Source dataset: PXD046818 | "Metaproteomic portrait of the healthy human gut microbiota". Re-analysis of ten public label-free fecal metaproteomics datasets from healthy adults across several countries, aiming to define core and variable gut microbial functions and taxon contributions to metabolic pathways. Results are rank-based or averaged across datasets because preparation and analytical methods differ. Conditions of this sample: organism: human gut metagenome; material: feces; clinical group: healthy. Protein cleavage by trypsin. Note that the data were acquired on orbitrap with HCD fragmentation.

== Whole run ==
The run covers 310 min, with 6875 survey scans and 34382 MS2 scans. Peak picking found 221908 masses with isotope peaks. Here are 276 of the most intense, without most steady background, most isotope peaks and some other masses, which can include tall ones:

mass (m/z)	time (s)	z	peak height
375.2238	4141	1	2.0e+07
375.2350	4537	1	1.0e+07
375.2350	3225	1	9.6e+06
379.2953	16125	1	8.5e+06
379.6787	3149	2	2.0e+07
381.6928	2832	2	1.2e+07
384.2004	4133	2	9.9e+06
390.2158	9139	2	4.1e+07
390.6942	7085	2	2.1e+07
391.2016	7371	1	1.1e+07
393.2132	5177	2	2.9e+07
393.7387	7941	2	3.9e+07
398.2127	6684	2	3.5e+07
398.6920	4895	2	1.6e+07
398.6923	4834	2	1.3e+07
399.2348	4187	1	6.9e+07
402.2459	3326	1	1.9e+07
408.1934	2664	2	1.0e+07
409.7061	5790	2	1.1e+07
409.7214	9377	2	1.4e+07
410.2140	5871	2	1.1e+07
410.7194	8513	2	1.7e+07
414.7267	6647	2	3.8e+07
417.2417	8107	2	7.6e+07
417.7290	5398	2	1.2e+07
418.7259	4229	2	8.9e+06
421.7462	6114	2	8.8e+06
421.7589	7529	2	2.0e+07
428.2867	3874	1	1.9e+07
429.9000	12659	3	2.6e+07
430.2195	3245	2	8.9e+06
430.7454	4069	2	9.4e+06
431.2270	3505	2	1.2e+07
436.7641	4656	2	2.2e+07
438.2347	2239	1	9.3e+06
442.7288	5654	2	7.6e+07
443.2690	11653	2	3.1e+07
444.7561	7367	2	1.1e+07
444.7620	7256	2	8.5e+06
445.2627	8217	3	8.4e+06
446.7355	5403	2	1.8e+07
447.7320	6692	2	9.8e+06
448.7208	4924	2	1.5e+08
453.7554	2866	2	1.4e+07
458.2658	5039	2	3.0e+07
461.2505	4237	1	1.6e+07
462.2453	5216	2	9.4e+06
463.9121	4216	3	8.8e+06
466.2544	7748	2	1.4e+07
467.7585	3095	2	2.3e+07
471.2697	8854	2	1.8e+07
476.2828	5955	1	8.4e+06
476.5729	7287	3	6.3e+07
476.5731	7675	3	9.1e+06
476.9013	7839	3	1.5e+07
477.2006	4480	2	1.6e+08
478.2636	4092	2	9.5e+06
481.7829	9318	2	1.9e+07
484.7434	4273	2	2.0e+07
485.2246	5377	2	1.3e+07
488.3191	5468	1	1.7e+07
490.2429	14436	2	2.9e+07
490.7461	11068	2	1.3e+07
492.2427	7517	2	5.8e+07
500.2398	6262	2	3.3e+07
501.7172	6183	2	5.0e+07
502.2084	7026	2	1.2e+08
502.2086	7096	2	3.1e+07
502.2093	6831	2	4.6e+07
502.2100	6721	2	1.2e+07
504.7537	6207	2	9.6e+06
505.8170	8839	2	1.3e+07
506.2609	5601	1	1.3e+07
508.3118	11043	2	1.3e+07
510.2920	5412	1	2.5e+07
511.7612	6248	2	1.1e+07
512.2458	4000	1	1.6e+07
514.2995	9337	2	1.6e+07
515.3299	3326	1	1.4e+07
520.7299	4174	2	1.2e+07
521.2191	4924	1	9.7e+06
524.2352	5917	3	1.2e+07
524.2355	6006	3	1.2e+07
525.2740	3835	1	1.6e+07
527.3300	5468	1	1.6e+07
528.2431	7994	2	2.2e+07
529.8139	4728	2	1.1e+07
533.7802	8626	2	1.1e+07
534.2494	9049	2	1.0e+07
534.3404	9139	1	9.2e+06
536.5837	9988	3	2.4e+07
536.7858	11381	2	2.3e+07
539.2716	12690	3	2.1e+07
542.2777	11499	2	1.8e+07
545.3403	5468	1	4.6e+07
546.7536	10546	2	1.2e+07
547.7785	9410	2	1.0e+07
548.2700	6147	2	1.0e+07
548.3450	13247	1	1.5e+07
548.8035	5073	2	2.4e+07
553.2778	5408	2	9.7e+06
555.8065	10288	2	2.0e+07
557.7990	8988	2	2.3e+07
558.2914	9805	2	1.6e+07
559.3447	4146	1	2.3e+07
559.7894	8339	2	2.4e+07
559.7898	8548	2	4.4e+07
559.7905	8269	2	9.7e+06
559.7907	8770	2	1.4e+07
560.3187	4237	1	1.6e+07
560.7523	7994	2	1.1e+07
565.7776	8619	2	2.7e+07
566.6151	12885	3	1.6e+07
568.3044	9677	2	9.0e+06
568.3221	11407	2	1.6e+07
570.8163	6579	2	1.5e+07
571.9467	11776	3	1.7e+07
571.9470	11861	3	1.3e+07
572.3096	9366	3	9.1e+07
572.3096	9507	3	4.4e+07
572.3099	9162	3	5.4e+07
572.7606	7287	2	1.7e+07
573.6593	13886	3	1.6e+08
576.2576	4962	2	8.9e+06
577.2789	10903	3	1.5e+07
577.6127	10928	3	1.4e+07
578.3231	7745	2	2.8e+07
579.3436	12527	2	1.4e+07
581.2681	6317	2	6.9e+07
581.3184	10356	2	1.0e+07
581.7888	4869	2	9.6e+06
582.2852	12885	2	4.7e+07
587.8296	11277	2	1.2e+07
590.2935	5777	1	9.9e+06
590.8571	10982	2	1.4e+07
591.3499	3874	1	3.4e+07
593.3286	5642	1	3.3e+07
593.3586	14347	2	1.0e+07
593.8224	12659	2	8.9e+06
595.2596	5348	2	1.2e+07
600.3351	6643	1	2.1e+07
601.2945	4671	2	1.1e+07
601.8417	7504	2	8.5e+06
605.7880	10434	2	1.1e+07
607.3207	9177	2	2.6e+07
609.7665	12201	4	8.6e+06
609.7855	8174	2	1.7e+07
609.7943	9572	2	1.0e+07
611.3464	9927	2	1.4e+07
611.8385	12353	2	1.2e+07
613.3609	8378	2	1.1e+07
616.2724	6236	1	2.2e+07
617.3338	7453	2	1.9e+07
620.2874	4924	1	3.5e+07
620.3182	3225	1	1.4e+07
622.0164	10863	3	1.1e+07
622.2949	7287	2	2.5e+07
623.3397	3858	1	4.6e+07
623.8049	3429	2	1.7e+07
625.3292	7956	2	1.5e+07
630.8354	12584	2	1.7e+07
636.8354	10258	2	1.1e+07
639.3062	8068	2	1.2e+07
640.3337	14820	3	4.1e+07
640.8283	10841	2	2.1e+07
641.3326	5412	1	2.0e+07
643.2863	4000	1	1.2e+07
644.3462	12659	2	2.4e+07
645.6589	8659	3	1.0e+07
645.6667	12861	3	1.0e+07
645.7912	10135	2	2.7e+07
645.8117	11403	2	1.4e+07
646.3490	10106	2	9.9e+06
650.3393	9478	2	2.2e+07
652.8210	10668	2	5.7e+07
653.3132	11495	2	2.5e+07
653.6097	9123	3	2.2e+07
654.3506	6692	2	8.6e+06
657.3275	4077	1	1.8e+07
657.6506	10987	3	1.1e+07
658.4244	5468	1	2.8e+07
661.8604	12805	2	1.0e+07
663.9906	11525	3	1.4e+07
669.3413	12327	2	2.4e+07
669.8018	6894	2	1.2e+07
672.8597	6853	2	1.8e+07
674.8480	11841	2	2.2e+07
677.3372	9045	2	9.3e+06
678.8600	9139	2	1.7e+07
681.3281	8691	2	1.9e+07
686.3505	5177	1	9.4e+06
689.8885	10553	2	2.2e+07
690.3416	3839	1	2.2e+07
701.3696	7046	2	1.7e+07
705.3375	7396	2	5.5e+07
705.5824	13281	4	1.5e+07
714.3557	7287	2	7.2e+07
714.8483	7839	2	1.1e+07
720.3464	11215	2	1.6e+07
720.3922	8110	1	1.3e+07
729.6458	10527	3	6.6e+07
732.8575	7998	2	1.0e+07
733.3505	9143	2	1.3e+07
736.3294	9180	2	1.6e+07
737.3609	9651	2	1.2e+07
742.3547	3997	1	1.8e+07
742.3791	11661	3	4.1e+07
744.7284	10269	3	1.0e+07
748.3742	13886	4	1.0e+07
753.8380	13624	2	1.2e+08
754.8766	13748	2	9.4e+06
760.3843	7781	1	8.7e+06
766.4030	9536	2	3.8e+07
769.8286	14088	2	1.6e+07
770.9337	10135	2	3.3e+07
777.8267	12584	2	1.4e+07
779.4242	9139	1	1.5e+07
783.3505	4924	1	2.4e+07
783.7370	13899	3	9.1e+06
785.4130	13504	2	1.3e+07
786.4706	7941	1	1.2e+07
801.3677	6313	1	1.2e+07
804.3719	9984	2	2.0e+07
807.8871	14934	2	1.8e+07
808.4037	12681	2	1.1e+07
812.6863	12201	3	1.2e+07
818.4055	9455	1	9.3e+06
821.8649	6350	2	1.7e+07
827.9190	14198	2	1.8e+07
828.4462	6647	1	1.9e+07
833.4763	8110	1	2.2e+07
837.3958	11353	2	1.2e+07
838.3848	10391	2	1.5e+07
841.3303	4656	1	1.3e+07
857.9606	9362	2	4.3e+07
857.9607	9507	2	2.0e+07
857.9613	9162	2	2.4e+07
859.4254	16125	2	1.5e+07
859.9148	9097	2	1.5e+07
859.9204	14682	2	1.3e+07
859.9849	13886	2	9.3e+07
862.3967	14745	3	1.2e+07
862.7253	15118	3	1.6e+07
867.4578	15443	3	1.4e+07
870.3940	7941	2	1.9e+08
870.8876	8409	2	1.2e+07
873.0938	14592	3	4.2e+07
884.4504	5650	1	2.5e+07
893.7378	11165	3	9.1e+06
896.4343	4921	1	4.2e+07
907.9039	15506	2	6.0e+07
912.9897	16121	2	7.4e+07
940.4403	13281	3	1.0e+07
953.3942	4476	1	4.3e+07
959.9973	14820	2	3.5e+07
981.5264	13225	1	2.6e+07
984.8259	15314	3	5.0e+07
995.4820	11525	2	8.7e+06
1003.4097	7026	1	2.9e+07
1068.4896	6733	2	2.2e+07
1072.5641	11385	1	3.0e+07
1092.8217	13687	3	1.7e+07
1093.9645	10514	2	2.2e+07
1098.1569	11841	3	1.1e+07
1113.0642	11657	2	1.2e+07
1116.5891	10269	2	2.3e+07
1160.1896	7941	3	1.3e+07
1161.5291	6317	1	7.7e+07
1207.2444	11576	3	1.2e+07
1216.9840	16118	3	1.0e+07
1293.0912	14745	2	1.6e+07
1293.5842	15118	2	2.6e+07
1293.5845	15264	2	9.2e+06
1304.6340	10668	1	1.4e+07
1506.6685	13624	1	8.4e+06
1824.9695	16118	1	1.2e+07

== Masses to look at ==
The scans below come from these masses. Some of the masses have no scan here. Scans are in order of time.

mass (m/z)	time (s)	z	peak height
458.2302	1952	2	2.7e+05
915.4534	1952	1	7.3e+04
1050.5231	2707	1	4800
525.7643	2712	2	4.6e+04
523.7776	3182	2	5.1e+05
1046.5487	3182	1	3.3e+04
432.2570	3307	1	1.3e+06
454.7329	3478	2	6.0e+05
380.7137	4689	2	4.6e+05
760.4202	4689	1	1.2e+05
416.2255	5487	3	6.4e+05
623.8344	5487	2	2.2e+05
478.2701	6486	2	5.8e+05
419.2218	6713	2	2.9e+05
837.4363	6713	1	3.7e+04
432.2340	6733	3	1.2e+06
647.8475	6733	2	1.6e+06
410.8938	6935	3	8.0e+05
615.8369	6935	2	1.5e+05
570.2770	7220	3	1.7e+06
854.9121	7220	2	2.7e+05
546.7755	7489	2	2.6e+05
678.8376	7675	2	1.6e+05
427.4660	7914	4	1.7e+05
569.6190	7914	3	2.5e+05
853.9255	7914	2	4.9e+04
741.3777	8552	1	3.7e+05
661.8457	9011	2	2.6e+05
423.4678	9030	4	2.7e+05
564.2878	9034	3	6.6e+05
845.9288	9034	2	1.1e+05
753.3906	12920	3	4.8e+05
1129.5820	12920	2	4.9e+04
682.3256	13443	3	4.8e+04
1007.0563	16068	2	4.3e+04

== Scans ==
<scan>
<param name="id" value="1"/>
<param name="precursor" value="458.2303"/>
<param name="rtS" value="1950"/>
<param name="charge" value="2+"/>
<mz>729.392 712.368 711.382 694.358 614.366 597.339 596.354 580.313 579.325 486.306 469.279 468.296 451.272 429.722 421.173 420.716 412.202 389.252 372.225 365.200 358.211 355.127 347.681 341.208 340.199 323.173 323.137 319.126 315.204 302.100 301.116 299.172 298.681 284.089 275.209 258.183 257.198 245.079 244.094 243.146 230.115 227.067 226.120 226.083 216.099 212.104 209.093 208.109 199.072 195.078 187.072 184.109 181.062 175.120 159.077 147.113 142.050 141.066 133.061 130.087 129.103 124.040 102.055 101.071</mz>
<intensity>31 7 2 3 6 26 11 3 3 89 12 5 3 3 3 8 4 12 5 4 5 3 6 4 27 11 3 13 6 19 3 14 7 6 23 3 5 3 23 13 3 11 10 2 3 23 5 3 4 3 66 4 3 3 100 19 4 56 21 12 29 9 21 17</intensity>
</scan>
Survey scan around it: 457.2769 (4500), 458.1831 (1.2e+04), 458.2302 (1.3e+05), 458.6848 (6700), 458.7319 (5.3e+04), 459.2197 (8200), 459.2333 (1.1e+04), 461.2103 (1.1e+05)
Ranked matches:
1. GEDQPNKK (prob. 0.99)
Labelled peaks:
101.071: imm(Q)
102.055: imm(E)
129.103: y1-H2O+
130.087: y1-NH3+
147.113: y1+
159.077: a2+
184.109: int. PN-CO
187.072: b2+
212.104: int. PN
216.099: int. DQ-CO
226.120: int. QP
227.067: int. ED-H2O
243.146: int. NK
244.094: int. DQ
245.079: int. ED
257.198: y2-H2O+
258.183: y2-NH3+
275.209: y2+
284.089: b3-H2O+
299.172: y5-NH3++
302.100: b3+
340.199: int. PNK
365.200: y6++
372.225: y3-NH3+
389.252: y3+
420.716: y7-H2O++
429.722: y7++
468.296: y4-H2O+
469.279: y4-NH3+
486.306: y4+
597.339: y5-NH3+
614.366: y5+
711.382: y6-H2O+
712.368: y6-NH3+
729.392: y6+

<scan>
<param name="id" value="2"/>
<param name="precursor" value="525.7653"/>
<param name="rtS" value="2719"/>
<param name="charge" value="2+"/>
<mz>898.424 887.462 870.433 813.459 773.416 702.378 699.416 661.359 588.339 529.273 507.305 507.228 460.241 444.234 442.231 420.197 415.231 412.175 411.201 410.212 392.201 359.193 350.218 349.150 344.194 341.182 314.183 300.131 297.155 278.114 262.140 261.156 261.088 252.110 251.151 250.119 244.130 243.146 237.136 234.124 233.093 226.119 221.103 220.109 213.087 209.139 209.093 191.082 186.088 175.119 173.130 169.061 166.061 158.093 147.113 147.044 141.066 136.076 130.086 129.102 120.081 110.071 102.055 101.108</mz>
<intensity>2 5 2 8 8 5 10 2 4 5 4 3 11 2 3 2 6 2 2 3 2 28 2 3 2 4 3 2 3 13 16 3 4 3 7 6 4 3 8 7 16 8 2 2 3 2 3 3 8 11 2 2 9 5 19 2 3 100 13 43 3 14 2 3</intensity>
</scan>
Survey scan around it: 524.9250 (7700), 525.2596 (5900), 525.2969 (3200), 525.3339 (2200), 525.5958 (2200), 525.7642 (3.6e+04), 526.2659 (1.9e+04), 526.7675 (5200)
Ranked matches:
1. YNANKTPDK (prob. 0.99)
Labelled peaks:
101.108: imm(K)
129.102: y1-H2O+
130.086: y1-NH3+
136.076: imm(Y)
147.113: y1+
158.093: int. NA-CO
186.088: int. NA
213.087: int. PD
243.146: int. NK
244.130: y2-H2O+
250.119: a2+
261.088: b2-NH3+
262.140: y2+
278.114: b2+
300.131: int. NAN
314.183: int. ANK
341.182: y3-H2O+
344.194: int. NKT
349.150: b3+
359.193: y3+
415.231: int. ANKT
442.231: y4-H2O+
444.234: y8++
460.241: y4+
588.339: y5+
702.378: y6+
773.416: y7+
870.433: y8-NH3+
887.462: y8+

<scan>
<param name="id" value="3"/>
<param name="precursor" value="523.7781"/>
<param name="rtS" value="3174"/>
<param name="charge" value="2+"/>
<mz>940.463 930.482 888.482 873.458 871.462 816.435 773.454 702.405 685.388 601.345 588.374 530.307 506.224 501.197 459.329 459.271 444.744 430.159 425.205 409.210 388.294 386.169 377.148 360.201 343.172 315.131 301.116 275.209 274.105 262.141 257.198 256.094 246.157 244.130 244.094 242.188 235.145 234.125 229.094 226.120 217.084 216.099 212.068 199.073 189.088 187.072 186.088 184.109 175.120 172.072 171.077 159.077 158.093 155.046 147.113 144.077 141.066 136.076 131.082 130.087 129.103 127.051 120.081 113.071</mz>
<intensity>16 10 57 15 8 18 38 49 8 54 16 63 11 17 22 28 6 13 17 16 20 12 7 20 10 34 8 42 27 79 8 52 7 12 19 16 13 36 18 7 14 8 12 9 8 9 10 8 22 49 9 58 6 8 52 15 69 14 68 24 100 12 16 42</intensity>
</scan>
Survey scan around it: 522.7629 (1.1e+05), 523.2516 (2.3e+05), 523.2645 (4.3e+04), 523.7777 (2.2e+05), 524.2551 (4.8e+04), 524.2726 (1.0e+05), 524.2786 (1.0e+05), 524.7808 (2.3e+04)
Ranked matches:
1. GTDANEALKK (prob. 0.99)
Labelled peaks:
129.103: y1-H2O+
130.087: y1-NH3+
131.082: a2+
141.066: b2-H2O+
147.113: y1+
159.077: b2+
256.094: b3-H2O+
257.198: y2-H2O+
274.105: b3+
275.209: y2+
301.116: int. DAN
315.131: int. ANE
386.169: int. ANEA
388.294: y3+
430.159: int. DANE
444.744: y8++
459.329: y4+
588.374: y5+
685.388: y6-NH3+
773.454: y7+
871.462: y8-NH3+
888.482: y8+

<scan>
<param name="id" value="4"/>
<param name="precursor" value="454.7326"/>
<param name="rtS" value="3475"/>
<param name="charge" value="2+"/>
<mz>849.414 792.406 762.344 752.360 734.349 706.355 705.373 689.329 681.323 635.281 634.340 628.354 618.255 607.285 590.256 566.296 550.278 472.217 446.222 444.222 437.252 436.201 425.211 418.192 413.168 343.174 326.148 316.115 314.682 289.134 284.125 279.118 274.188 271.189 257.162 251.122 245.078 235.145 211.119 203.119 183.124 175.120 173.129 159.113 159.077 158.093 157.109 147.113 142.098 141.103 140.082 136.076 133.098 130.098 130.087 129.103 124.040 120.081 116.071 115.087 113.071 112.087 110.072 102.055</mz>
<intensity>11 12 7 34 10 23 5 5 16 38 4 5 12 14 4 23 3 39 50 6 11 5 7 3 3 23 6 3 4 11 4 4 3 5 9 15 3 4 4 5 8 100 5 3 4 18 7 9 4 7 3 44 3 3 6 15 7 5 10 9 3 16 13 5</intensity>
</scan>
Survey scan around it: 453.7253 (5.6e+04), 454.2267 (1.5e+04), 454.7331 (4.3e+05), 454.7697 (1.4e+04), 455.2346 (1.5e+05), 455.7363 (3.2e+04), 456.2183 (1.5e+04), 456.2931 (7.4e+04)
Ranked matches:
1. RADEYVR (prob. 0.99)
Labelled peaks:
102.055: imm(E)
112.087: imm(R-NH3)
136.076: imm(Y)
157.109: y1-H2O+
158.093: y1-NH3+
175.120: y1+
211.119: b2-NH3+
245.078: int. DE
257.162: y2-NH3+
274.188: y2+
316.115: int. ADE
326.148: b3-NH3+
343.174: b3+
437.252: y3+
444.222: a4+
446.222: precursor-NH3++
472.217: b4+
566.296: y4+
607.285: a5+
618.255: b5-NH3+
635.281: b5+
681.323: y5+
706.355: a6+
734.349: b6+
752.360: y6+

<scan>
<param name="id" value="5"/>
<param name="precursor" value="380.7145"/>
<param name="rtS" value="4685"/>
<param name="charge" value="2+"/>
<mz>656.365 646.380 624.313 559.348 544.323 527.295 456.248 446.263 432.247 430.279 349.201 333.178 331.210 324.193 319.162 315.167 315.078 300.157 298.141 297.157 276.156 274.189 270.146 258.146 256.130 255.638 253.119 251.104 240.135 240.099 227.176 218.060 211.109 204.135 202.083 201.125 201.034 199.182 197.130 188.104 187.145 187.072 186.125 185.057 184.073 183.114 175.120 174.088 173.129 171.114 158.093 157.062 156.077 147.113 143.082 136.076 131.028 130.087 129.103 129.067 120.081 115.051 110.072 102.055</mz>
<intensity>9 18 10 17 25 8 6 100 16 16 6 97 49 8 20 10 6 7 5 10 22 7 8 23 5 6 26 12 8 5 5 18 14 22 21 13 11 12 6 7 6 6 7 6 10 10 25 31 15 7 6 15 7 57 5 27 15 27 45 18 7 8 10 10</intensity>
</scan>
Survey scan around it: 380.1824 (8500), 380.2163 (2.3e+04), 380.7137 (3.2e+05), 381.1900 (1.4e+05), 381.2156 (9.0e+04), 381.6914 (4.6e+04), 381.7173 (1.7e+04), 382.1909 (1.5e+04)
Ranked matches:
1. NSIIGEK (prob. 0.99)
Labelled peaks:
102.055: imm(E)
129.103: y1-H2O+
130.087: y1-NH3+
147.113: y1+
171.114: int. IG
173.129: int. SI-CO
174.088: a2+
183.114: int. SI-H2O
184.073: b2-H2O+
185.057: b2-NH3+
187.072: int. GE
199.182: int. II-CO
201.125: int. SI
202.083: b2+
227.176: int. II
258.146: y2-H2O+
276.156: y2+
297.157: b3-H2O+
298.141: b3-NH3+
300.157: int. IGE
315.167: b3+
333.178: y3+
446.263: y4+
559.348: y5+
646.380: y6+

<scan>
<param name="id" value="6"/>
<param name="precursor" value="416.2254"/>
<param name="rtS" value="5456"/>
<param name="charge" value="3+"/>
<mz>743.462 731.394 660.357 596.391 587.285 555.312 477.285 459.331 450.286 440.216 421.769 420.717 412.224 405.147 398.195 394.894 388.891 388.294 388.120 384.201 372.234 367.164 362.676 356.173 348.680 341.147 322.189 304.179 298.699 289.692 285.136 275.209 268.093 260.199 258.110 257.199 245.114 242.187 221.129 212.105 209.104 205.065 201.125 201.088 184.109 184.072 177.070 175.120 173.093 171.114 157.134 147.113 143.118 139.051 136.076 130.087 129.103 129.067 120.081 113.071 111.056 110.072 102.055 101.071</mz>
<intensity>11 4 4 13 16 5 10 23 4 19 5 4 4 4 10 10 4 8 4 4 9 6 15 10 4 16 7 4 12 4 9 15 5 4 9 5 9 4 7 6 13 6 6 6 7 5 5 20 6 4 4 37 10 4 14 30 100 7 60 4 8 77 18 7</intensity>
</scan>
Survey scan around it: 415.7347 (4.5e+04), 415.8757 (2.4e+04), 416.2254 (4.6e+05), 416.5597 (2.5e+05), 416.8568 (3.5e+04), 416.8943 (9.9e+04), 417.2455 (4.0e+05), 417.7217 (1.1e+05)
Ranked matches:
1. M[Oxidation]GAEVFHALKK (prob. 0.99)
Labelled peaks:
101.071: int. GA-CO
102.055: imm(E)
110.072: imm(H)
120.081: imm(F)
129.067: int. GA
129.103: y1-H2O+
130.087: y1-NH3+
147.113: y1+
173.093: int. AE-CO
177.070: a2+
201.088: int. AE
205.065: b2+
209.104: int. HA
212.105: b3-CH4SO+
242.187: int. LK
257.199: y2-H2O+
258.110: int. GAE
275.209: y2+
285.136: int. FH
298.699: y5++
322.189: int. HAL
341.147: b4-CH4SO+
356.173: int. FHA
372.234: y6++
388.294: y3+
394.894: precursor-CH4SO+++
405.147: b4+
421.769: y7++
440.216: b5-CH4SO+
450.286: int. HALK
459.331: y4+
477.285: y8-H2O++
587.285: b6-CH4SO+
596.391: y5+
743.462: y6+

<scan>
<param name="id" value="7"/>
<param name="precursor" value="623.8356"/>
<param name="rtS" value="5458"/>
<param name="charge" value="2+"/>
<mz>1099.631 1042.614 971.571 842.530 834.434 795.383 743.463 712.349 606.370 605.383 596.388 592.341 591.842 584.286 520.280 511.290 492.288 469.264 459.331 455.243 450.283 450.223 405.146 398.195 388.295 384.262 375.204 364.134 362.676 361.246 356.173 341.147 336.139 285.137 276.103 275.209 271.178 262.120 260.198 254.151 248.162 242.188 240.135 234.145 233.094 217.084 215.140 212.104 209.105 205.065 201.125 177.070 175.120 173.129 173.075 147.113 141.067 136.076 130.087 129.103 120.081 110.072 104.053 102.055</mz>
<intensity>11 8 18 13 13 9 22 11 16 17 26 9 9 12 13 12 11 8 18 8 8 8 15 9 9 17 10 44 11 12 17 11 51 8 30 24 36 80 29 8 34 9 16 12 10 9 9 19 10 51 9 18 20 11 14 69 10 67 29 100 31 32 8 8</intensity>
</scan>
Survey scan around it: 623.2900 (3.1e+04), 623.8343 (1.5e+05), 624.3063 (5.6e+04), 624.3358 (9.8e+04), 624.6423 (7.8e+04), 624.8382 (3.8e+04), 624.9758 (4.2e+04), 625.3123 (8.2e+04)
Same neutral mass as scan 6, in a different charge state and at about the same time. The peaks in common include that scan's b2+, b4+, y1+, y2+, y3+, y4+, y5+ and y6+.
Ranked matches:
1. M[Oxidation]GAEVFHALKK (prob. 0.99)
Labelled peaks:
102.055: imm(E)
104.053: imm(M)
110.072: imm(H)
120.081: imm(F)
129.103: y1-H2O+
130.087: y1-NH3+
141.067: b2-CH4SO+
147.113: y1+
177.070: a2+
205.065: b2+
212.104: b3-CH4SO+
275.209: y2+
276.103: b3+
341.147: b4-CH4SO+
356.173: int. FHA
388.295: y3+
405.146: b4+
450.283: int. HALK
455.243: int. VFHA
459.331: y4+
591.842: precursor-CH4SO++
592.341: precursor-CH4SO++ iso1
596.388: y5+
743.463: y6+
795.383: b8-CH4SO+
842.530: y7+
971.571: y8+
1042.614: y9+
1099.631: y10+

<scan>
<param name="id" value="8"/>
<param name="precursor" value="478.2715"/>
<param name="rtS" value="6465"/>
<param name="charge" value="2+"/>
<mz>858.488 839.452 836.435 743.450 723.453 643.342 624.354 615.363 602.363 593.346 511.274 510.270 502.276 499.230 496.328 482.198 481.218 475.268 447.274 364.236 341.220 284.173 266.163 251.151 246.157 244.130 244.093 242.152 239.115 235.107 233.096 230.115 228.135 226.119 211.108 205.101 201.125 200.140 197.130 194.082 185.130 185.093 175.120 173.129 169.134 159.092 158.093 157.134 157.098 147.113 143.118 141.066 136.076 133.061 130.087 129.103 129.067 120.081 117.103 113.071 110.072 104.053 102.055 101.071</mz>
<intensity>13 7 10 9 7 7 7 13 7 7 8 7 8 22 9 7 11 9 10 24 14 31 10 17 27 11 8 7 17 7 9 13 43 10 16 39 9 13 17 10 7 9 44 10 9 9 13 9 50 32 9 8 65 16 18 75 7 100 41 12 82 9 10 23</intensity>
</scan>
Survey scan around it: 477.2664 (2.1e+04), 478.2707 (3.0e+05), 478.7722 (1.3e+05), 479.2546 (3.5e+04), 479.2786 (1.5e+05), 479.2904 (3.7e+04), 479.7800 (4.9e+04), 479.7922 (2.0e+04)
Ranked matches:
1. TMNILVHK (prob. 0.95)
Labelled peaks:
104.053: imm(M)
110.072: imm(H)
129.103: y1-H2O+
130.087: y1-NH3+
147.113: y1+
205.101: a2+
233.096: b2+
266.163: y2-H2O+
284.173: y2+
496.328: y4+
723.453: y6+

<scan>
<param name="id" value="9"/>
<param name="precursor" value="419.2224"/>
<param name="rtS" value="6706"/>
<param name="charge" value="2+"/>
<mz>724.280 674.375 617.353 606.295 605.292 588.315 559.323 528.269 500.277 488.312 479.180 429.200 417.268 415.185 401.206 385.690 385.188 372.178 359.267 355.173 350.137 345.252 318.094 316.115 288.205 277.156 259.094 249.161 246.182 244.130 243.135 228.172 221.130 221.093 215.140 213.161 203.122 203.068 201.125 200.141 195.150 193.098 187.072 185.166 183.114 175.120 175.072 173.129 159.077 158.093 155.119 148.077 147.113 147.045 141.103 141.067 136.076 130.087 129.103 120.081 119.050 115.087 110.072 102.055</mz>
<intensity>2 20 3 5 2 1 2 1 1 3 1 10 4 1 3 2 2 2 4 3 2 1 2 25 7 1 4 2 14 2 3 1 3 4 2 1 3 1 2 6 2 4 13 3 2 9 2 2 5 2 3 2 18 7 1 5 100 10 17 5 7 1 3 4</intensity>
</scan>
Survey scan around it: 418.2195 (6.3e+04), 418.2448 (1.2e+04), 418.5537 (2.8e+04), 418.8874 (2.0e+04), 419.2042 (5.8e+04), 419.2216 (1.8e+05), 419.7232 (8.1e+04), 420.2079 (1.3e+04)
Ranked matches:
1. YGEELVK (prob. 0.99)
Labelled peaks:
102.055: imm(E)
129.103: y1-H2O+
130.087: y1-NH3+
136.076: imm(Y)
147.113: y1+
159.077: int. GE-CO
185.166: int. LV-CO
187.072: int. GE
193.098: a2+
213.161: int. LV
215.140: int. EL-CO
221.093: b2+
228.172: y2-H2O+
243.135: int. EL
246.182: y2+
259.094: int. EE
316.115: int. GEE
350.137: b3+
359.267: y3+
372.178: int. EEL
429.200: int. GEEL
479.180: b4+
488.312: y4+
617.353: y5+
674.375: y6+

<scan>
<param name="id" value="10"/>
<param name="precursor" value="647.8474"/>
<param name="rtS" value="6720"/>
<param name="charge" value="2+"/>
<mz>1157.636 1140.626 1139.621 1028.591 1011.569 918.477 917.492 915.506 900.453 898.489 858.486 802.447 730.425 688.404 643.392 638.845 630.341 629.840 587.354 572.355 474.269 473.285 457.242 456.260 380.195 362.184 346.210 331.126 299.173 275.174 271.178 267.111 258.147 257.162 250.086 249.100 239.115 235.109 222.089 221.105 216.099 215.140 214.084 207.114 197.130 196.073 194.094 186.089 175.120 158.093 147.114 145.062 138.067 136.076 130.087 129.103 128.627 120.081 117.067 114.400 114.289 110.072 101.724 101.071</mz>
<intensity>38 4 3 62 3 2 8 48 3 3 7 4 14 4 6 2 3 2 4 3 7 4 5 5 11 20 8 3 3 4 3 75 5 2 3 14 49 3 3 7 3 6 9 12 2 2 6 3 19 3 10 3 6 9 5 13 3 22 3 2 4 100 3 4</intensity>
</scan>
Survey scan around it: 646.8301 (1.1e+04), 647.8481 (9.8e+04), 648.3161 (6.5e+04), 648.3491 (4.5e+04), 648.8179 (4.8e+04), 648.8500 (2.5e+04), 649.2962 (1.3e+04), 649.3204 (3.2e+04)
Ranked matches:
1. HEIGQSAVNALR (prob. 0.99)
Labelled peaks:
101.071: imm(Q)
110.072: imm(H)
158.093: y1-NH3+
175.120: y1+
186.089: int. GQ
216.099: int. QS
239.115: a2+
249.100: b2-H2O+
258.147: int. SAV
267.111: b2+
271.178: y2-NH3+
299.173: int. IGQ
362.184: b3-H2O+
380.195: b3+
456.260: y4-NH3+
473.285: y4+
572.355: y5+
638.845: precursor-H2O++
643.392: y6+
730.425: y7+
858.486: y8+
915.506: y9+
1011.569: y10-NH3+
1028.591: y10+
1139.621: y11-H2O+
1140.626: y11-H2O+ iso1
1157.636: y11+

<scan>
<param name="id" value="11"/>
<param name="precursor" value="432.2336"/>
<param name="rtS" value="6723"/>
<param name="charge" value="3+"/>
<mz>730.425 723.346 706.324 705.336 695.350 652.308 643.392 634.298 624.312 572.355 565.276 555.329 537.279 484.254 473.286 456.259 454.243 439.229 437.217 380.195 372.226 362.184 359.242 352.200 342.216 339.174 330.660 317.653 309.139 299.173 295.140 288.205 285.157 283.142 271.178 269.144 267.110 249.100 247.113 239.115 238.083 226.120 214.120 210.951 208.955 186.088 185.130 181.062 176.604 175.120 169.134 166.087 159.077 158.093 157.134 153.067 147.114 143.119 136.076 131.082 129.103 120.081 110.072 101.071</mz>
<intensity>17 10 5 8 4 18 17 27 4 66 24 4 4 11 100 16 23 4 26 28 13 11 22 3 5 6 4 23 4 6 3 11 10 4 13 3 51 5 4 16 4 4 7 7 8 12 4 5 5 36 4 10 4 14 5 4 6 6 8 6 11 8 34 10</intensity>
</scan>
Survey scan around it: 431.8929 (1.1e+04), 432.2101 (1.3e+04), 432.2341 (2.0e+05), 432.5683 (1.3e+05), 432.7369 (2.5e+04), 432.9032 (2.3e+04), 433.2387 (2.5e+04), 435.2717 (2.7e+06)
Same neutral mass as scan 10, at another charge and at about the same time. Recurring here: that scan's b2+, b3+, y1+, y4+, y5+, y6+ and y7+.
Ranked matches:
1. HEIGQSAVNALR (prob. 0.99)
Labelled peaks:
101.071: imm(Q)
110.072: imm(H)
131.082: int. SA-CO
157.134: int. AL-CO
158.093: y1-NH3+
159.077: int. SA
175.120: y1+
185.130: int. AL
186.088: int. GQ
214.120: int. VN
239.115: a2+
249.100: b2-H2O+
267.110: b2+
271.178: y2-NH3+
283.142: b5++
285.157: int. AVN
288.205: y2+
299.173: int. IGQ
317.653: b6-H2O++
342.216: y3-NH3+
352.200: a3+
359.242: y3+
362.184: b3-H2O+
380.195: b3+
437.217: b4+
456.259: y4-NH3+
473.286: y4+
537.279: a5+
555.329: y5-NH3+
565.276: b5+
572.355: y5+
624.312: a6+
634.298: b6-H2O+
643.392: y6+
652.308: b6+
695.350: a7+
705.336: b7-H2O+
706.324: b7-NH3+
723.346: b7+
730.425: y7+

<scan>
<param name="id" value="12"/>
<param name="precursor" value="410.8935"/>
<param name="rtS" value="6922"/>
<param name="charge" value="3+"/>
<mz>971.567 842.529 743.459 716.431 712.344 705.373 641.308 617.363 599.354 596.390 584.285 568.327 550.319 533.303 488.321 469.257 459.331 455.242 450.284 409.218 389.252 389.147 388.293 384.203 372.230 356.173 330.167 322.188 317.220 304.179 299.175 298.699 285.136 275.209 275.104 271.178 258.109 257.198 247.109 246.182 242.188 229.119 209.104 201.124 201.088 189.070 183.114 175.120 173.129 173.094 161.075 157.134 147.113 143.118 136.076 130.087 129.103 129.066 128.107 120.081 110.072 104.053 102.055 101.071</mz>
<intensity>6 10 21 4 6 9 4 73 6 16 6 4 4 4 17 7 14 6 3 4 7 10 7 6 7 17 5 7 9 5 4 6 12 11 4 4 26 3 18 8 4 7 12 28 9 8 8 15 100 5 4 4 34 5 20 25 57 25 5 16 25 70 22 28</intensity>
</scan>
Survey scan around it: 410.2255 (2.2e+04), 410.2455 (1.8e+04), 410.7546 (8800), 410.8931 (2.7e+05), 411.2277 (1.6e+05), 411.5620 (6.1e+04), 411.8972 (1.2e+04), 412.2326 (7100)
Relative to scan 6, the neutral mass is about 16.00 Da lighter. Shared peaks include that scan's y1+, y2+, y3+, y4+, y5+, y5++, y6+ and y6++. Moved by the same mass: that scan's b2+ to 189.070, b4+ to 389.147.
Ranked matches:
1. MGAEVFHALKK (prob. 0.99)
Labelled peaks:
102.055: imm(E)
104.053: imm(M)
110.072: imm(H)
120.081: imm(F)
129.103: y1-H2O+
130.087: y1-NH3+
147.113: y1+
161.075: a2+
189.070: b2+
257.198: y2-H2O+
258.109: int. GAE
275.209: y2+
298.699: y5++
322.188: int. HAL
356.173: int. FHA
372.230: y6++
384.203: int. VFH
388.293: y3+
389.147: b4+
450.284: int. HALK
455.242: int. VFHA
459.331: y4+
469.257: int. FHAL
550.319: y10++
596.390: y5+
743.459: y6+
842.529: y7+
971.567: y8+

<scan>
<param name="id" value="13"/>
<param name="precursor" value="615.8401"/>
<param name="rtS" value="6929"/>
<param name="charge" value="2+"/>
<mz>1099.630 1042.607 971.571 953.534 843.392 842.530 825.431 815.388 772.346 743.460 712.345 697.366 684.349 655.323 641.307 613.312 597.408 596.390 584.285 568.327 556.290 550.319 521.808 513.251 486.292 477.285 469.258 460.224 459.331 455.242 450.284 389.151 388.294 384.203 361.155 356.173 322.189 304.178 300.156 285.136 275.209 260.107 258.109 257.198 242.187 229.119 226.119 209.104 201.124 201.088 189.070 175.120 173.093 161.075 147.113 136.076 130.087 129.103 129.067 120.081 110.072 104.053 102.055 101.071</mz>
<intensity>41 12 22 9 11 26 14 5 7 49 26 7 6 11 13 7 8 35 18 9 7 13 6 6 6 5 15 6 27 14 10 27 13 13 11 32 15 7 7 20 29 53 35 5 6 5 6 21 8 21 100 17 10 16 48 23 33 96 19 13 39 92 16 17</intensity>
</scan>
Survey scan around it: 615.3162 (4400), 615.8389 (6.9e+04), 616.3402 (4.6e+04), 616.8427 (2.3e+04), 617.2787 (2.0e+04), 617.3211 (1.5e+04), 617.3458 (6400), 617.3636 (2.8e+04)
The same neutral mass as scan 12, at another charge and at about the same time. The peaks in common include that scan's y2+, y3+, y4+, y5+, y6+, y7+, y8+ and y10++.
Ranked matches:
1. MGAEVFHALKK (prob. 0.99)
Labelled peaks:
101.071: int. GA-CO
102.055: imm(E)
104.053: imm(M)
110.072: imm(H)
120.081: imm(F)
129.067: int. GA
129.103: y1-H2O+
130.087: y1-NH3+
147.113: y1+
161.075: a2+
173.093: int. AE-CO
189.070: b2+
201.088: int. AE
201.124: int. EV-CO
209.104: int. HA
229.119: int. EV
242.187: int. LK
257.198: y2-H2O+
258.109: int. GAE
260.107: b3+
275.209: y2+
285.136: int. FH
300.156: int. AEV
322.189: int. HAL
356.173: int. FHA
361.155: a4+
384.203: int. VFH
388.294: y3+
389.151: b4+
450.284: int. HALK
455.242: int. VFHA
459.331: y4+
469.258: int. FHAL
477.285: y8-H2O++
486.292: y8++
513.251: int. EVFH
521.808: y9++
550.319: y10++
596.390: y5+
743.460: y6+
772.346: b7+
815.388: a8+
842.530: y7+
843.392: b8+
971.571: y8+
1042.607: y9+
1099.630: y10+

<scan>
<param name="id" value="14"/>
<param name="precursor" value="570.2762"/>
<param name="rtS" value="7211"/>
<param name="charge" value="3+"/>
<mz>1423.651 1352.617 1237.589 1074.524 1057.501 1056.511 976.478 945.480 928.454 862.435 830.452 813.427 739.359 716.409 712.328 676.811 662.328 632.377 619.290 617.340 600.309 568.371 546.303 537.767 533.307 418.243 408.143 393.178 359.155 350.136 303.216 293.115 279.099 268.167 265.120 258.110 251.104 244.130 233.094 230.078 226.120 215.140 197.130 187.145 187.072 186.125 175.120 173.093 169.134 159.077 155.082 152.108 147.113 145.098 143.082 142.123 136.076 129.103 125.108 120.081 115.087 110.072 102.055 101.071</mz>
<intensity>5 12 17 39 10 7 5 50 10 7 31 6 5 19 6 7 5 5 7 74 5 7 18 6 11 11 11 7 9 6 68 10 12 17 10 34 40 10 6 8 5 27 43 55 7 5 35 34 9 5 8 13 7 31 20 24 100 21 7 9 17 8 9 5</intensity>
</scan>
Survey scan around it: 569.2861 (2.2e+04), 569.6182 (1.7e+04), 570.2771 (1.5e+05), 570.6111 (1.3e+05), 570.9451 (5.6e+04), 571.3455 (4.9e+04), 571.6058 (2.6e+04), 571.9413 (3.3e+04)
Ranked matches:
1. LTAADYEDNVAQDKR (prob. 0.99)
Labelled peaks:
101.071: imm(Q)
102.055: imm(E)
115.087: int. AA-CO
136.076: imm(Y)
143.082: int. AA
145.098: int. TA-CO
155.082: int. TA-H2O
159.077: int. AD-CO
173.093: int. TA
175.120: y1+
187.072: int. AD
187.145: a2+
197.130: b2-H2O+
215.140: b2+
230.078: int. DN
244.130: int. DK
251.104: int. DY-CO
258.110: int. AAD
265.120: int. YE-CO
268.167: b3-H2O+
279.099: int. DY
293.115: int. YE
303.216: y2+
350.136: int. ADY
359.155: int. TAAD
408.143: int. DYE
418.243: y3+
537.767: y9++
546.303: y4+
600.309: y5-NH3+
617.340: y5+
676.811: y11++
712.328: y12++
716.409: y6+
813.427: y7-NH3+
830.452: y7+
928.454: y8-NH3+
945.480: y8+
1056.511: y9-H2O+
1057.501: y9-NH3+
1074.524: y9+
1237.589: y10+
1352.617: y11+
1423.651: y12+

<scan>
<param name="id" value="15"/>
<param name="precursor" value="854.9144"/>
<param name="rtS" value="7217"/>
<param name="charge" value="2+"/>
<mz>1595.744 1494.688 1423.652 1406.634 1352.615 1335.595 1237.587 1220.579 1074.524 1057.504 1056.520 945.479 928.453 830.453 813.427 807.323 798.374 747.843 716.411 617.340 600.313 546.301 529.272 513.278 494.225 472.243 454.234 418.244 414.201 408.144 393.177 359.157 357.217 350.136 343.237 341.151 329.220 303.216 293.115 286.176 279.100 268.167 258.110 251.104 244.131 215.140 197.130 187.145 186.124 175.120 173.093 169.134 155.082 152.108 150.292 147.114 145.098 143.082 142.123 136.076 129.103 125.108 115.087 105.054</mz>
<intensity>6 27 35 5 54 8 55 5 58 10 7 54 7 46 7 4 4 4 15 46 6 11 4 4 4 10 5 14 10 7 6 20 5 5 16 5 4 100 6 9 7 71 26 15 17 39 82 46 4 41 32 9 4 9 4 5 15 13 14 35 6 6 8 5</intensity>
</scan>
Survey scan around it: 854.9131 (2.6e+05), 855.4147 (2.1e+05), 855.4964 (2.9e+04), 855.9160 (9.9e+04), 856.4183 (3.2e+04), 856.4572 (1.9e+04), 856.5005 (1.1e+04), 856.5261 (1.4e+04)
The same neutral mass as scan 14, in a different charge state and at about the same time. The peaks in common include that scan's y5+, y6+, y7+, y8+, y9+, y10+, y11+ and y12+.
Ranked matches:
1. LTAADYEDNVAQDKR (prob. 0.99)
Labelled peaks:
115.087: int. AA-CO
136.076: imm(Y)
143.082: int. AA
145.098: int. TA-CO
155.082: int. TA-H2O
173.093: int. TA
175.120: y1+
187.145: a2+
197.130: b2-H2O+
215.140: b2+
244.131: int. DK
251.104: int. DY-CO
258.110: int. AAD
268.167: b3-H2O+
279.100: int. DY
286.176: b3+
293.115: int. YE
303.216: y2+
329.220: a4+
350.136: int. ADY
357.217: b4+
359.157: int. TAAD
408.144: int. DYE
414.201: int. VAQD
418.244: y3+
454.234: b5-H2O+
472.243: b5+
529.272: y4-NH3+
546.301: y4+
600.313: y5-NH3+
617.340: y5+
716.411: y6+
747.843: y13++
798.374: y14++
813.427: y7-NH3+
830.453: y7+
928.453: y8-NH3+
945.479: y8+
1056.520: y9-H2O+
1057.504: y9-NH3+
1074.524: y9+
1237.587: y10+
1335.595: y11-NH3+
1352.615: y11+
1423.652: y12+
1494.688: y13+
1595.744: y14+

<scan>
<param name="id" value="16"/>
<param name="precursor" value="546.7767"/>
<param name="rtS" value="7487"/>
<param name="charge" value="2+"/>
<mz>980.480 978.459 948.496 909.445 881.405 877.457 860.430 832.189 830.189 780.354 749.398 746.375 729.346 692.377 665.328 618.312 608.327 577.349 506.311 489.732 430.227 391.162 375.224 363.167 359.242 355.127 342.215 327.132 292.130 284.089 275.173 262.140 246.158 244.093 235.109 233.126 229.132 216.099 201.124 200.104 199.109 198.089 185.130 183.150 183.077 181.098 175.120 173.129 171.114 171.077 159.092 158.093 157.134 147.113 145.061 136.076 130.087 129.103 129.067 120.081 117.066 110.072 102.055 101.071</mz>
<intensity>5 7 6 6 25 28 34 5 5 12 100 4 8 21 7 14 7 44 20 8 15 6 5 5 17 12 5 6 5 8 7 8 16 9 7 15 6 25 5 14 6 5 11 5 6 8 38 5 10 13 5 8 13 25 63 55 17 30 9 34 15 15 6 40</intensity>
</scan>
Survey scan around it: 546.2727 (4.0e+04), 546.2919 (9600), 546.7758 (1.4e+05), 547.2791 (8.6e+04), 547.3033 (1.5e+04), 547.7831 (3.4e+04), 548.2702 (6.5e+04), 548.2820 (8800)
Ranked matches:
1. SGAQGDAFLAR (prob. 0.99)
Labelled peaks:
101.071: imm(Q)
117.066: a2+
120.081: imm(F)
129.067: int. GA
145.061: b2+
157.134: int. LA-CO
158.093: y1-NH3+
175.120: y1+
185.130: int. LA
198.089: b3-H2O+
200.104: int. AQ
216.099: b3+
229.132: y2-NH3+
244.093: int. GDA
246.158: y2+
327.132: b4-NH3+
342.215: y3-NH3+
359.242: y3+
391.162: int. GDAF
430.227: y8-H2O++
506.311: y4+
577.349: y5+
692.377: y6+
749.398: y7+
860.430: y8-NH3+
877.457: y8+
948.496: y9+

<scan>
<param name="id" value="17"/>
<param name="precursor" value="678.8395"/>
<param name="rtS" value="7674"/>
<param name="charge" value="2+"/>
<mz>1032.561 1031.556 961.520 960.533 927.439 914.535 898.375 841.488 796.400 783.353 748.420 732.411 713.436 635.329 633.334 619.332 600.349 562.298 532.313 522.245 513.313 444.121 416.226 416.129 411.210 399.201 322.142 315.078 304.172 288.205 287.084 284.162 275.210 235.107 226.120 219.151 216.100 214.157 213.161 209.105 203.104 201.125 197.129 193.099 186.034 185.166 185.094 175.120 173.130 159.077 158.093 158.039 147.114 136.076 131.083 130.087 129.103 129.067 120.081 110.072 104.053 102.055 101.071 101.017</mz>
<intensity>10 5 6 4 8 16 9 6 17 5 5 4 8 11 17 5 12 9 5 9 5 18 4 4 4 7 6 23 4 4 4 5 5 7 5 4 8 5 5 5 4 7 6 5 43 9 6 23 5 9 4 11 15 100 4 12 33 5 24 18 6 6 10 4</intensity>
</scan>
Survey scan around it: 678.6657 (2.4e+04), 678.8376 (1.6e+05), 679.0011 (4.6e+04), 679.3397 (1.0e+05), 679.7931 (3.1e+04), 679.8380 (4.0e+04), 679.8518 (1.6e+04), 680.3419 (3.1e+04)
Ranked matches: not identified
Part of the spectrum fits: AANHQIIGSSQMYATAQSR/3 at m/z 678.67, with y1+ 175.120, b5+ 522.245, y5+ 562.298, y6+ 633.334, b6+ 635.329, y7+ 796.400, y8+ 927.439

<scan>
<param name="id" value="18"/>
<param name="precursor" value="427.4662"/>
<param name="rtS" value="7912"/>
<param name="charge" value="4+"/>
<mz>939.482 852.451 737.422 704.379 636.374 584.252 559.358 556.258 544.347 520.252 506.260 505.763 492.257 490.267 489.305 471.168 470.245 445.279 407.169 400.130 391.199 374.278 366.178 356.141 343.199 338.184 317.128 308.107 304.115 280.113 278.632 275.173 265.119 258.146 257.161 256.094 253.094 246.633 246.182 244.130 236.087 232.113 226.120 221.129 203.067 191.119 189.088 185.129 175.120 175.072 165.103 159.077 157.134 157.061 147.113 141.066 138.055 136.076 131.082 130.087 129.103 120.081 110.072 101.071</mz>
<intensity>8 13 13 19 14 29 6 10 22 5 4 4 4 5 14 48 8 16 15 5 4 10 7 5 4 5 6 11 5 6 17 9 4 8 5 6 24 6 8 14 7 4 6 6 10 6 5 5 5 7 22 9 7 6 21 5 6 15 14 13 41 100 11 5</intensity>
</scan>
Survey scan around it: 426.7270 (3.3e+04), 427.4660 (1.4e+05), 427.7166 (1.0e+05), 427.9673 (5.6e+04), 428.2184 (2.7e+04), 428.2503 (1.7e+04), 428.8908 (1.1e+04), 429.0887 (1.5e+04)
Ranked matches:
1. AM[Oxidation]HDIIASDTFDKVK (prob. 0.99)
Labelled peaks:
110.072: imm(H)
120.081: imm(F)
129.103: y1-H2O+
130.087: y1-NH3+
131.082: int. AS-CO
141.066: int. AS-H2O
147.113: y1+
157.134: int. IA-CO
159.077: int. AS
175.072: int. SD-CO
185.129: int. IA
203.067: int. SD
236.087: b4++
244.130: int. DK
246.182: y2+
253.094: int. HD
304.115: int. SDT
343.199: int. DKV
356.141: b3+
366.178: int. HDI
374.278: y3+
391.199: int. FDK
400.130: int. M[Oxidation]HD
407.169: b4-CH4SO+
470.245: y8++
471.168: b4+
489.305: y4+
490.267: int. FDKV
505.763: y9++
506.260: y9++ iso1
520.252: b5-CH4SO+
556.258: a5+
584.252: b5+
636.374: y5+
704.379: b7-CH4SO+
737.422: y6+
852.451: y7+
939.482: y8+

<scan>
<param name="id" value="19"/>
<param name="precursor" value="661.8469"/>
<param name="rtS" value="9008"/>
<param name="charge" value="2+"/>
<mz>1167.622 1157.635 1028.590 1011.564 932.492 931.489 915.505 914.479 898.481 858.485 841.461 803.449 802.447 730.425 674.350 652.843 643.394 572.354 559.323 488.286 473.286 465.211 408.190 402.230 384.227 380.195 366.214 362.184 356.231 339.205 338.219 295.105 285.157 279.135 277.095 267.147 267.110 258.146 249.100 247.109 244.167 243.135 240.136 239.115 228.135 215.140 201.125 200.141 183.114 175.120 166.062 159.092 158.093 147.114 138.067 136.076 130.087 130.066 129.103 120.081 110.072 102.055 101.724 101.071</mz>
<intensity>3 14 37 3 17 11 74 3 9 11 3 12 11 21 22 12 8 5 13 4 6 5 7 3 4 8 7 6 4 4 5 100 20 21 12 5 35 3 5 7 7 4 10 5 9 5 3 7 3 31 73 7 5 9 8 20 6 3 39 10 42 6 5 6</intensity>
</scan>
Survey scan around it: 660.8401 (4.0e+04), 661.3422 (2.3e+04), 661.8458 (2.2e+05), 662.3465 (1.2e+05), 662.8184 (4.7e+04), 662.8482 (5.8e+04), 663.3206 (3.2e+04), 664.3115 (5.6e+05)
Relative to scan 10, this peptide measures about 28.00 Da heavier. Recurring here: scan 10's y4+, y5+, y6+, y7+, y8+, y9+, y10+ and y11+. Moved by the same mass: that scan's b2+ to 295.105, b3+ to 408.190.
Ranked matches:
1. [Formyl]-HEIGQSAVNALR (prob. 0.90)
Labelled peaks:
101.071: imm(Q)
102.055: imm(E)
110.072: imm(H)
138.067: a1+
158.093: y1-NH3+
166.062: b1+
175.120: y1+
215.140: int. EI-CO
240.136: int. SAV-H2O
243.135: int. EI
258.146: int. SAV
267.110: a2+
277.095: b2-H2O+
285.157: int. AVN
295.105: b2+
380.195: a3+
408.190: b3+
465.211: b4+
473.286: y4+
572.354: y5+
643.394: y6+
652.843: precursor-H2O++
730.425: y7+
841.461: y8-NH3+
858.485: y8+
898.481: y9-NH3+
915.505: y9+
1011.564: y10-NH3+
1028.590: y10+
1157.635: y11+

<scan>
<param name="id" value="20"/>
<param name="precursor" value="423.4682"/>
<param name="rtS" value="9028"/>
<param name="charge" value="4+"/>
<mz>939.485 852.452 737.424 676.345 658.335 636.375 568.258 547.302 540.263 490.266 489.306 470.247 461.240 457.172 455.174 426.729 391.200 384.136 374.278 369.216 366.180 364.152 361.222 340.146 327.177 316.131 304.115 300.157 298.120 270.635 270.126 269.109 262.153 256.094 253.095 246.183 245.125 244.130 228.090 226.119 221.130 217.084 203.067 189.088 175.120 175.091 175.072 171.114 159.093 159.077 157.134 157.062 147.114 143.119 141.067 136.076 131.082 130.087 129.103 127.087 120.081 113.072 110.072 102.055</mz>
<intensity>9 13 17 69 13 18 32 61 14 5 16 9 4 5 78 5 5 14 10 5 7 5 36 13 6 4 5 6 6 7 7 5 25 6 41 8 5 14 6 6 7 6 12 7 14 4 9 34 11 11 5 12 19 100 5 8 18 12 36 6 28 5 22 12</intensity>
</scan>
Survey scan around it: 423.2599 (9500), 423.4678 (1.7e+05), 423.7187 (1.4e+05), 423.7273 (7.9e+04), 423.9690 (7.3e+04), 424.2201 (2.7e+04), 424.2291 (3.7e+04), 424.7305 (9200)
Compared with scan 18, the neutral mass is about 15.99 Da lighter. Shared peaks include scan 18's y2+, y3+, y4+, y5+, y6+, y7+, y8+ and y8++. Moved by the same mass, divided by the ion's charge: scan 18's b3+ to 340.146, b4+ to 455.174, b4++ to 228.090, b5+ to 568.258.
Ranked matches:
1. AMHDIIASDTFDKVK (prob. 0.99)
Labelled peaks:
110.072: imm(H)
120.081: imm(F)
129.103: y1-H2O+
130.087: y1-NH3+
147.114: y1+
175.091: a2+
228.090: b4++
246.183: y2+
304.115: int. SDT
340.146: b3+
364.152: int. DTF
366.180: int. HDI
369.216: y6++
374.278: y3+
384.136: int. MHD
391.200: int. FDK
426.729: y7++
455.174: b4+
461.240: y8-H2O++
470.247: y8++
489.306: y4+
490.266: int. FDKV
540.263: a5+
568.258: b5+
636.375: y5+
737.424: y6+
852.452: y7+
939.485: y8+

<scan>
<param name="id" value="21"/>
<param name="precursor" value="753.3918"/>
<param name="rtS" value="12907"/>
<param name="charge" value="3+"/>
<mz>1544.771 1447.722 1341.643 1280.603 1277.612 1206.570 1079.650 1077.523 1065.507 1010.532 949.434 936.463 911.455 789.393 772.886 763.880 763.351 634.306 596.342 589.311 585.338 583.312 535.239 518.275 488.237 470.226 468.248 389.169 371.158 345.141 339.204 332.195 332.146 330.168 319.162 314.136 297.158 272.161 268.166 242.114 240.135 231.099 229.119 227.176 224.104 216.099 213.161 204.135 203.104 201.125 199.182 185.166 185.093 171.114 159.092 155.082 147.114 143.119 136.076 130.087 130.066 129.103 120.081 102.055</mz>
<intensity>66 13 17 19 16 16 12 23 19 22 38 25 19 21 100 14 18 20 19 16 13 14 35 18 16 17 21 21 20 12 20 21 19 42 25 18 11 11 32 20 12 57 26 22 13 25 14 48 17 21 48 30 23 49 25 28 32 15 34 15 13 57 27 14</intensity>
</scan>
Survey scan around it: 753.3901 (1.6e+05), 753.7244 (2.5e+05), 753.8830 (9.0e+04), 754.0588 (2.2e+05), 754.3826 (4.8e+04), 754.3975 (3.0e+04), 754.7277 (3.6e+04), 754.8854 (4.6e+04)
Ranked matches:
1. IGTTEVIPGLAEKWEVSEDGK (prob. 0.99)
Labelled peaks:
102.055: imm(E)
129.103: y1-H2O+
130.087: y1-NH3+
143.119: a2+
147.114: y1+
159.092: imm(W)
171.114: b2+
204.135: y2+
268.166: int. IPG
272.161: b3+
314.136: int. TTE-H2O
319.162: y3+
330.168: int. TEV
332.146: int. TTE
339.204: int. PGLA
389.169: int. GTTE
468.248: int. PGLAE
535.239: y5+
583.312: b6-H2O+
596.342: int. PGLAEK
634.306: y6+
763.351: y7+
763.880: y14-H2O++
772.886: y14++
949.434: y8+
1077.523: y9+
1206.570: y10+
1277.612: y11+
1447.722: y13+
1544.771: y14+

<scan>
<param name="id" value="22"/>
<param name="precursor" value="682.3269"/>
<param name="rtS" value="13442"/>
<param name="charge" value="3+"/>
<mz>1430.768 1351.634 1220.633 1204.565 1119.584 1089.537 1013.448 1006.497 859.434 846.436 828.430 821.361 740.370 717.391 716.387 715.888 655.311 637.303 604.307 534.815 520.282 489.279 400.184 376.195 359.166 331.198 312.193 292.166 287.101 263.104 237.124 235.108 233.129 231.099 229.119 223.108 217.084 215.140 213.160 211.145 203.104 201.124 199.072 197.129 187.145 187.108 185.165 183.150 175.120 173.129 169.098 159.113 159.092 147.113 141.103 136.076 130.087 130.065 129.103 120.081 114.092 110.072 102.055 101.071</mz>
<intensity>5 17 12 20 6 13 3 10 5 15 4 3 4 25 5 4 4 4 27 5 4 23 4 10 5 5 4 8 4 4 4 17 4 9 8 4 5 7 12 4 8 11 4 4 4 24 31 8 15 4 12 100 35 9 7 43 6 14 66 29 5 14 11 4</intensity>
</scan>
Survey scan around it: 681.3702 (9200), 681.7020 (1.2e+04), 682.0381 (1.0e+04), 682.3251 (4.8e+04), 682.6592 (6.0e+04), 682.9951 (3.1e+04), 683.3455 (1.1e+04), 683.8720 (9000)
Ranked matches:
1. SVESYKFN[Deamidated]GWELDINSR (prob. 0.99)
Labelled peaks:
102.055: imm(E)
120.081: imm(F)
136.076: imm(Y)
159.092: imm(W)
159.113: a2+
169.098: b2-H2O+
175.120: y1+
187.108: b2+
199.072: int. ES-H2O
201.124: int. VE-CO
217.084: int. ES
229.119: int. VE
235.108: int. FN[Deamidated]-CO
263.104: int. FN[Deamidated]
292.166: int. YK
359.166: y3-NH3+
376.195: y3+
489.279: y4+
604.307: y5+
717.391: y6+
740.370: y12++
828.430: y7-H2O+
846.436: y7+
1089.537: y9+
1204.565: y10+
1351.634: y11+

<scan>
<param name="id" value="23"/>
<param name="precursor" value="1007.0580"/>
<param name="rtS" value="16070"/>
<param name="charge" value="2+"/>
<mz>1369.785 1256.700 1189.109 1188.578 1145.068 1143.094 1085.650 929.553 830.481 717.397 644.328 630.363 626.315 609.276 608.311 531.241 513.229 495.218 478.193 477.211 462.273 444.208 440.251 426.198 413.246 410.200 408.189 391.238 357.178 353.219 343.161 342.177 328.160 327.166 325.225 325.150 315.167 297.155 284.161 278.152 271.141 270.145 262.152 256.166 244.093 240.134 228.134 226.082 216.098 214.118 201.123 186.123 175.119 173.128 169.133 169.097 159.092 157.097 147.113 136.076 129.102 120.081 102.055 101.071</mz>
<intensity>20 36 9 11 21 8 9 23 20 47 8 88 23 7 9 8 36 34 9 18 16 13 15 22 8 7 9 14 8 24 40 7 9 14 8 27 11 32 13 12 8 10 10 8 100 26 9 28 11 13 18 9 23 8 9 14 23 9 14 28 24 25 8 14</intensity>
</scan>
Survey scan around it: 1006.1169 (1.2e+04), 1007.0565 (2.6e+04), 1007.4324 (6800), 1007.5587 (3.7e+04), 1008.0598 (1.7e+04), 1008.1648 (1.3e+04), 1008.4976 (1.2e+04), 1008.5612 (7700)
Ranked matches:
1. ENVTSIIGNGVVLSPAALMK (prob. 0.99)
Labelled peaks:
102.055: a1+
129.102: y1-H2O+
147.113: y1+
157.097: int. GV
169.097: int. PA
173.128: int. VT-CO
186.123: int. NV-CO
201.123: int. VT
214.118: int. NV
216.098: a2+
226.082: b2-H2O+
240.134: int. PAA
244.093: b2+
256.166: int. GVV
271.141: int. NGV
278.152: y2+
315.167: a3+
325.150: b3-H2O+
327.166: int. SPAA
328.160: int. GNGV
342.177: int. IGNG
343.161: b3+
353.219: int. PAAL
391.238: y3+
426.198: b4-H2O+
444.208: b4+
462.273: y4+
513.229: b5-H2O+
531.241: b5+
626.315: b6-H2O+
630.363: y6+
644.328: b6+
717.397: y7+
830.481: y8+
929.553: y9+
1256.700: y13+
1369.785: y14+

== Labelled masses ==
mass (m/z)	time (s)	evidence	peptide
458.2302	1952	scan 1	GEDQPNKK
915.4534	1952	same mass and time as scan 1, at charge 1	GEDQPNKK
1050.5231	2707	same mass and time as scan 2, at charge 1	YNANKTPDK
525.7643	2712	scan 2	YNANKTPDK
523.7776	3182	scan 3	GTDANEALKK
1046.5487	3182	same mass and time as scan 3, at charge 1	GTDANEALKK
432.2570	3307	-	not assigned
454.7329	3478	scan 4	RADEYVR
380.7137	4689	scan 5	NSIIGEK
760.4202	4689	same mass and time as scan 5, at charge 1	NSIIGEK
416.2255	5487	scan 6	M[Oxidation]GAEVFHALKK
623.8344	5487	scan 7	M[Oxidation]GAEVFHALKK
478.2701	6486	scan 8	TMNILVHK
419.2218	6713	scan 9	YGEELVK
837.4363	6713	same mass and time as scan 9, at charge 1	YGEELVK
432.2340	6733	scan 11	HEIGQSAVNALR
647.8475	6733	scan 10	HEIGQSAVNALR
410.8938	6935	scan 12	MGAEVFHALKK
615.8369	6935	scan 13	MGAEVFHALKK
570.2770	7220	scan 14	LTAADYEDNVAQDKR
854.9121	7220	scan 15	LTAADYEDNVAQDKR
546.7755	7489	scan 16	SGAQGDAFLAR
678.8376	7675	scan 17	not assigned
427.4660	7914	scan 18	AM[Oxidation]HDIIASDTFDKVK
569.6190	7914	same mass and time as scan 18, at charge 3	AM[Oxidation]HDIIASDTFDKVK
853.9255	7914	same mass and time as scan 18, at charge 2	AM[Oxidation]HDIIASDTFDKVK
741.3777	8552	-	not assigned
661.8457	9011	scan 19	[Formyl]-HEIGQSAVNALR
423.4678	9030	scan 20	AMHDIIASDTFDKVK
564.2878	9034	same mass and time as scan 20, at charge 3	AMHDIIASDTFDKVK
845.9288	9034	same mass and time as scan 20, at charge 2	AMHDIIASDTFDKVK
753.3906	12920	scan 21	IGTTEVIPGLAEKWEVSEDGK
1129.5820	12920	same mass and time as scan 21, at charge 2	IGTTEVIPGLAEKWEVSEDGK
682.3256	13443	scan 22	SVESYKFN[Deamidated]GWELDINSR
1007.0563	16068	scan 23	ENVTSIIGNGVVLSPAALMK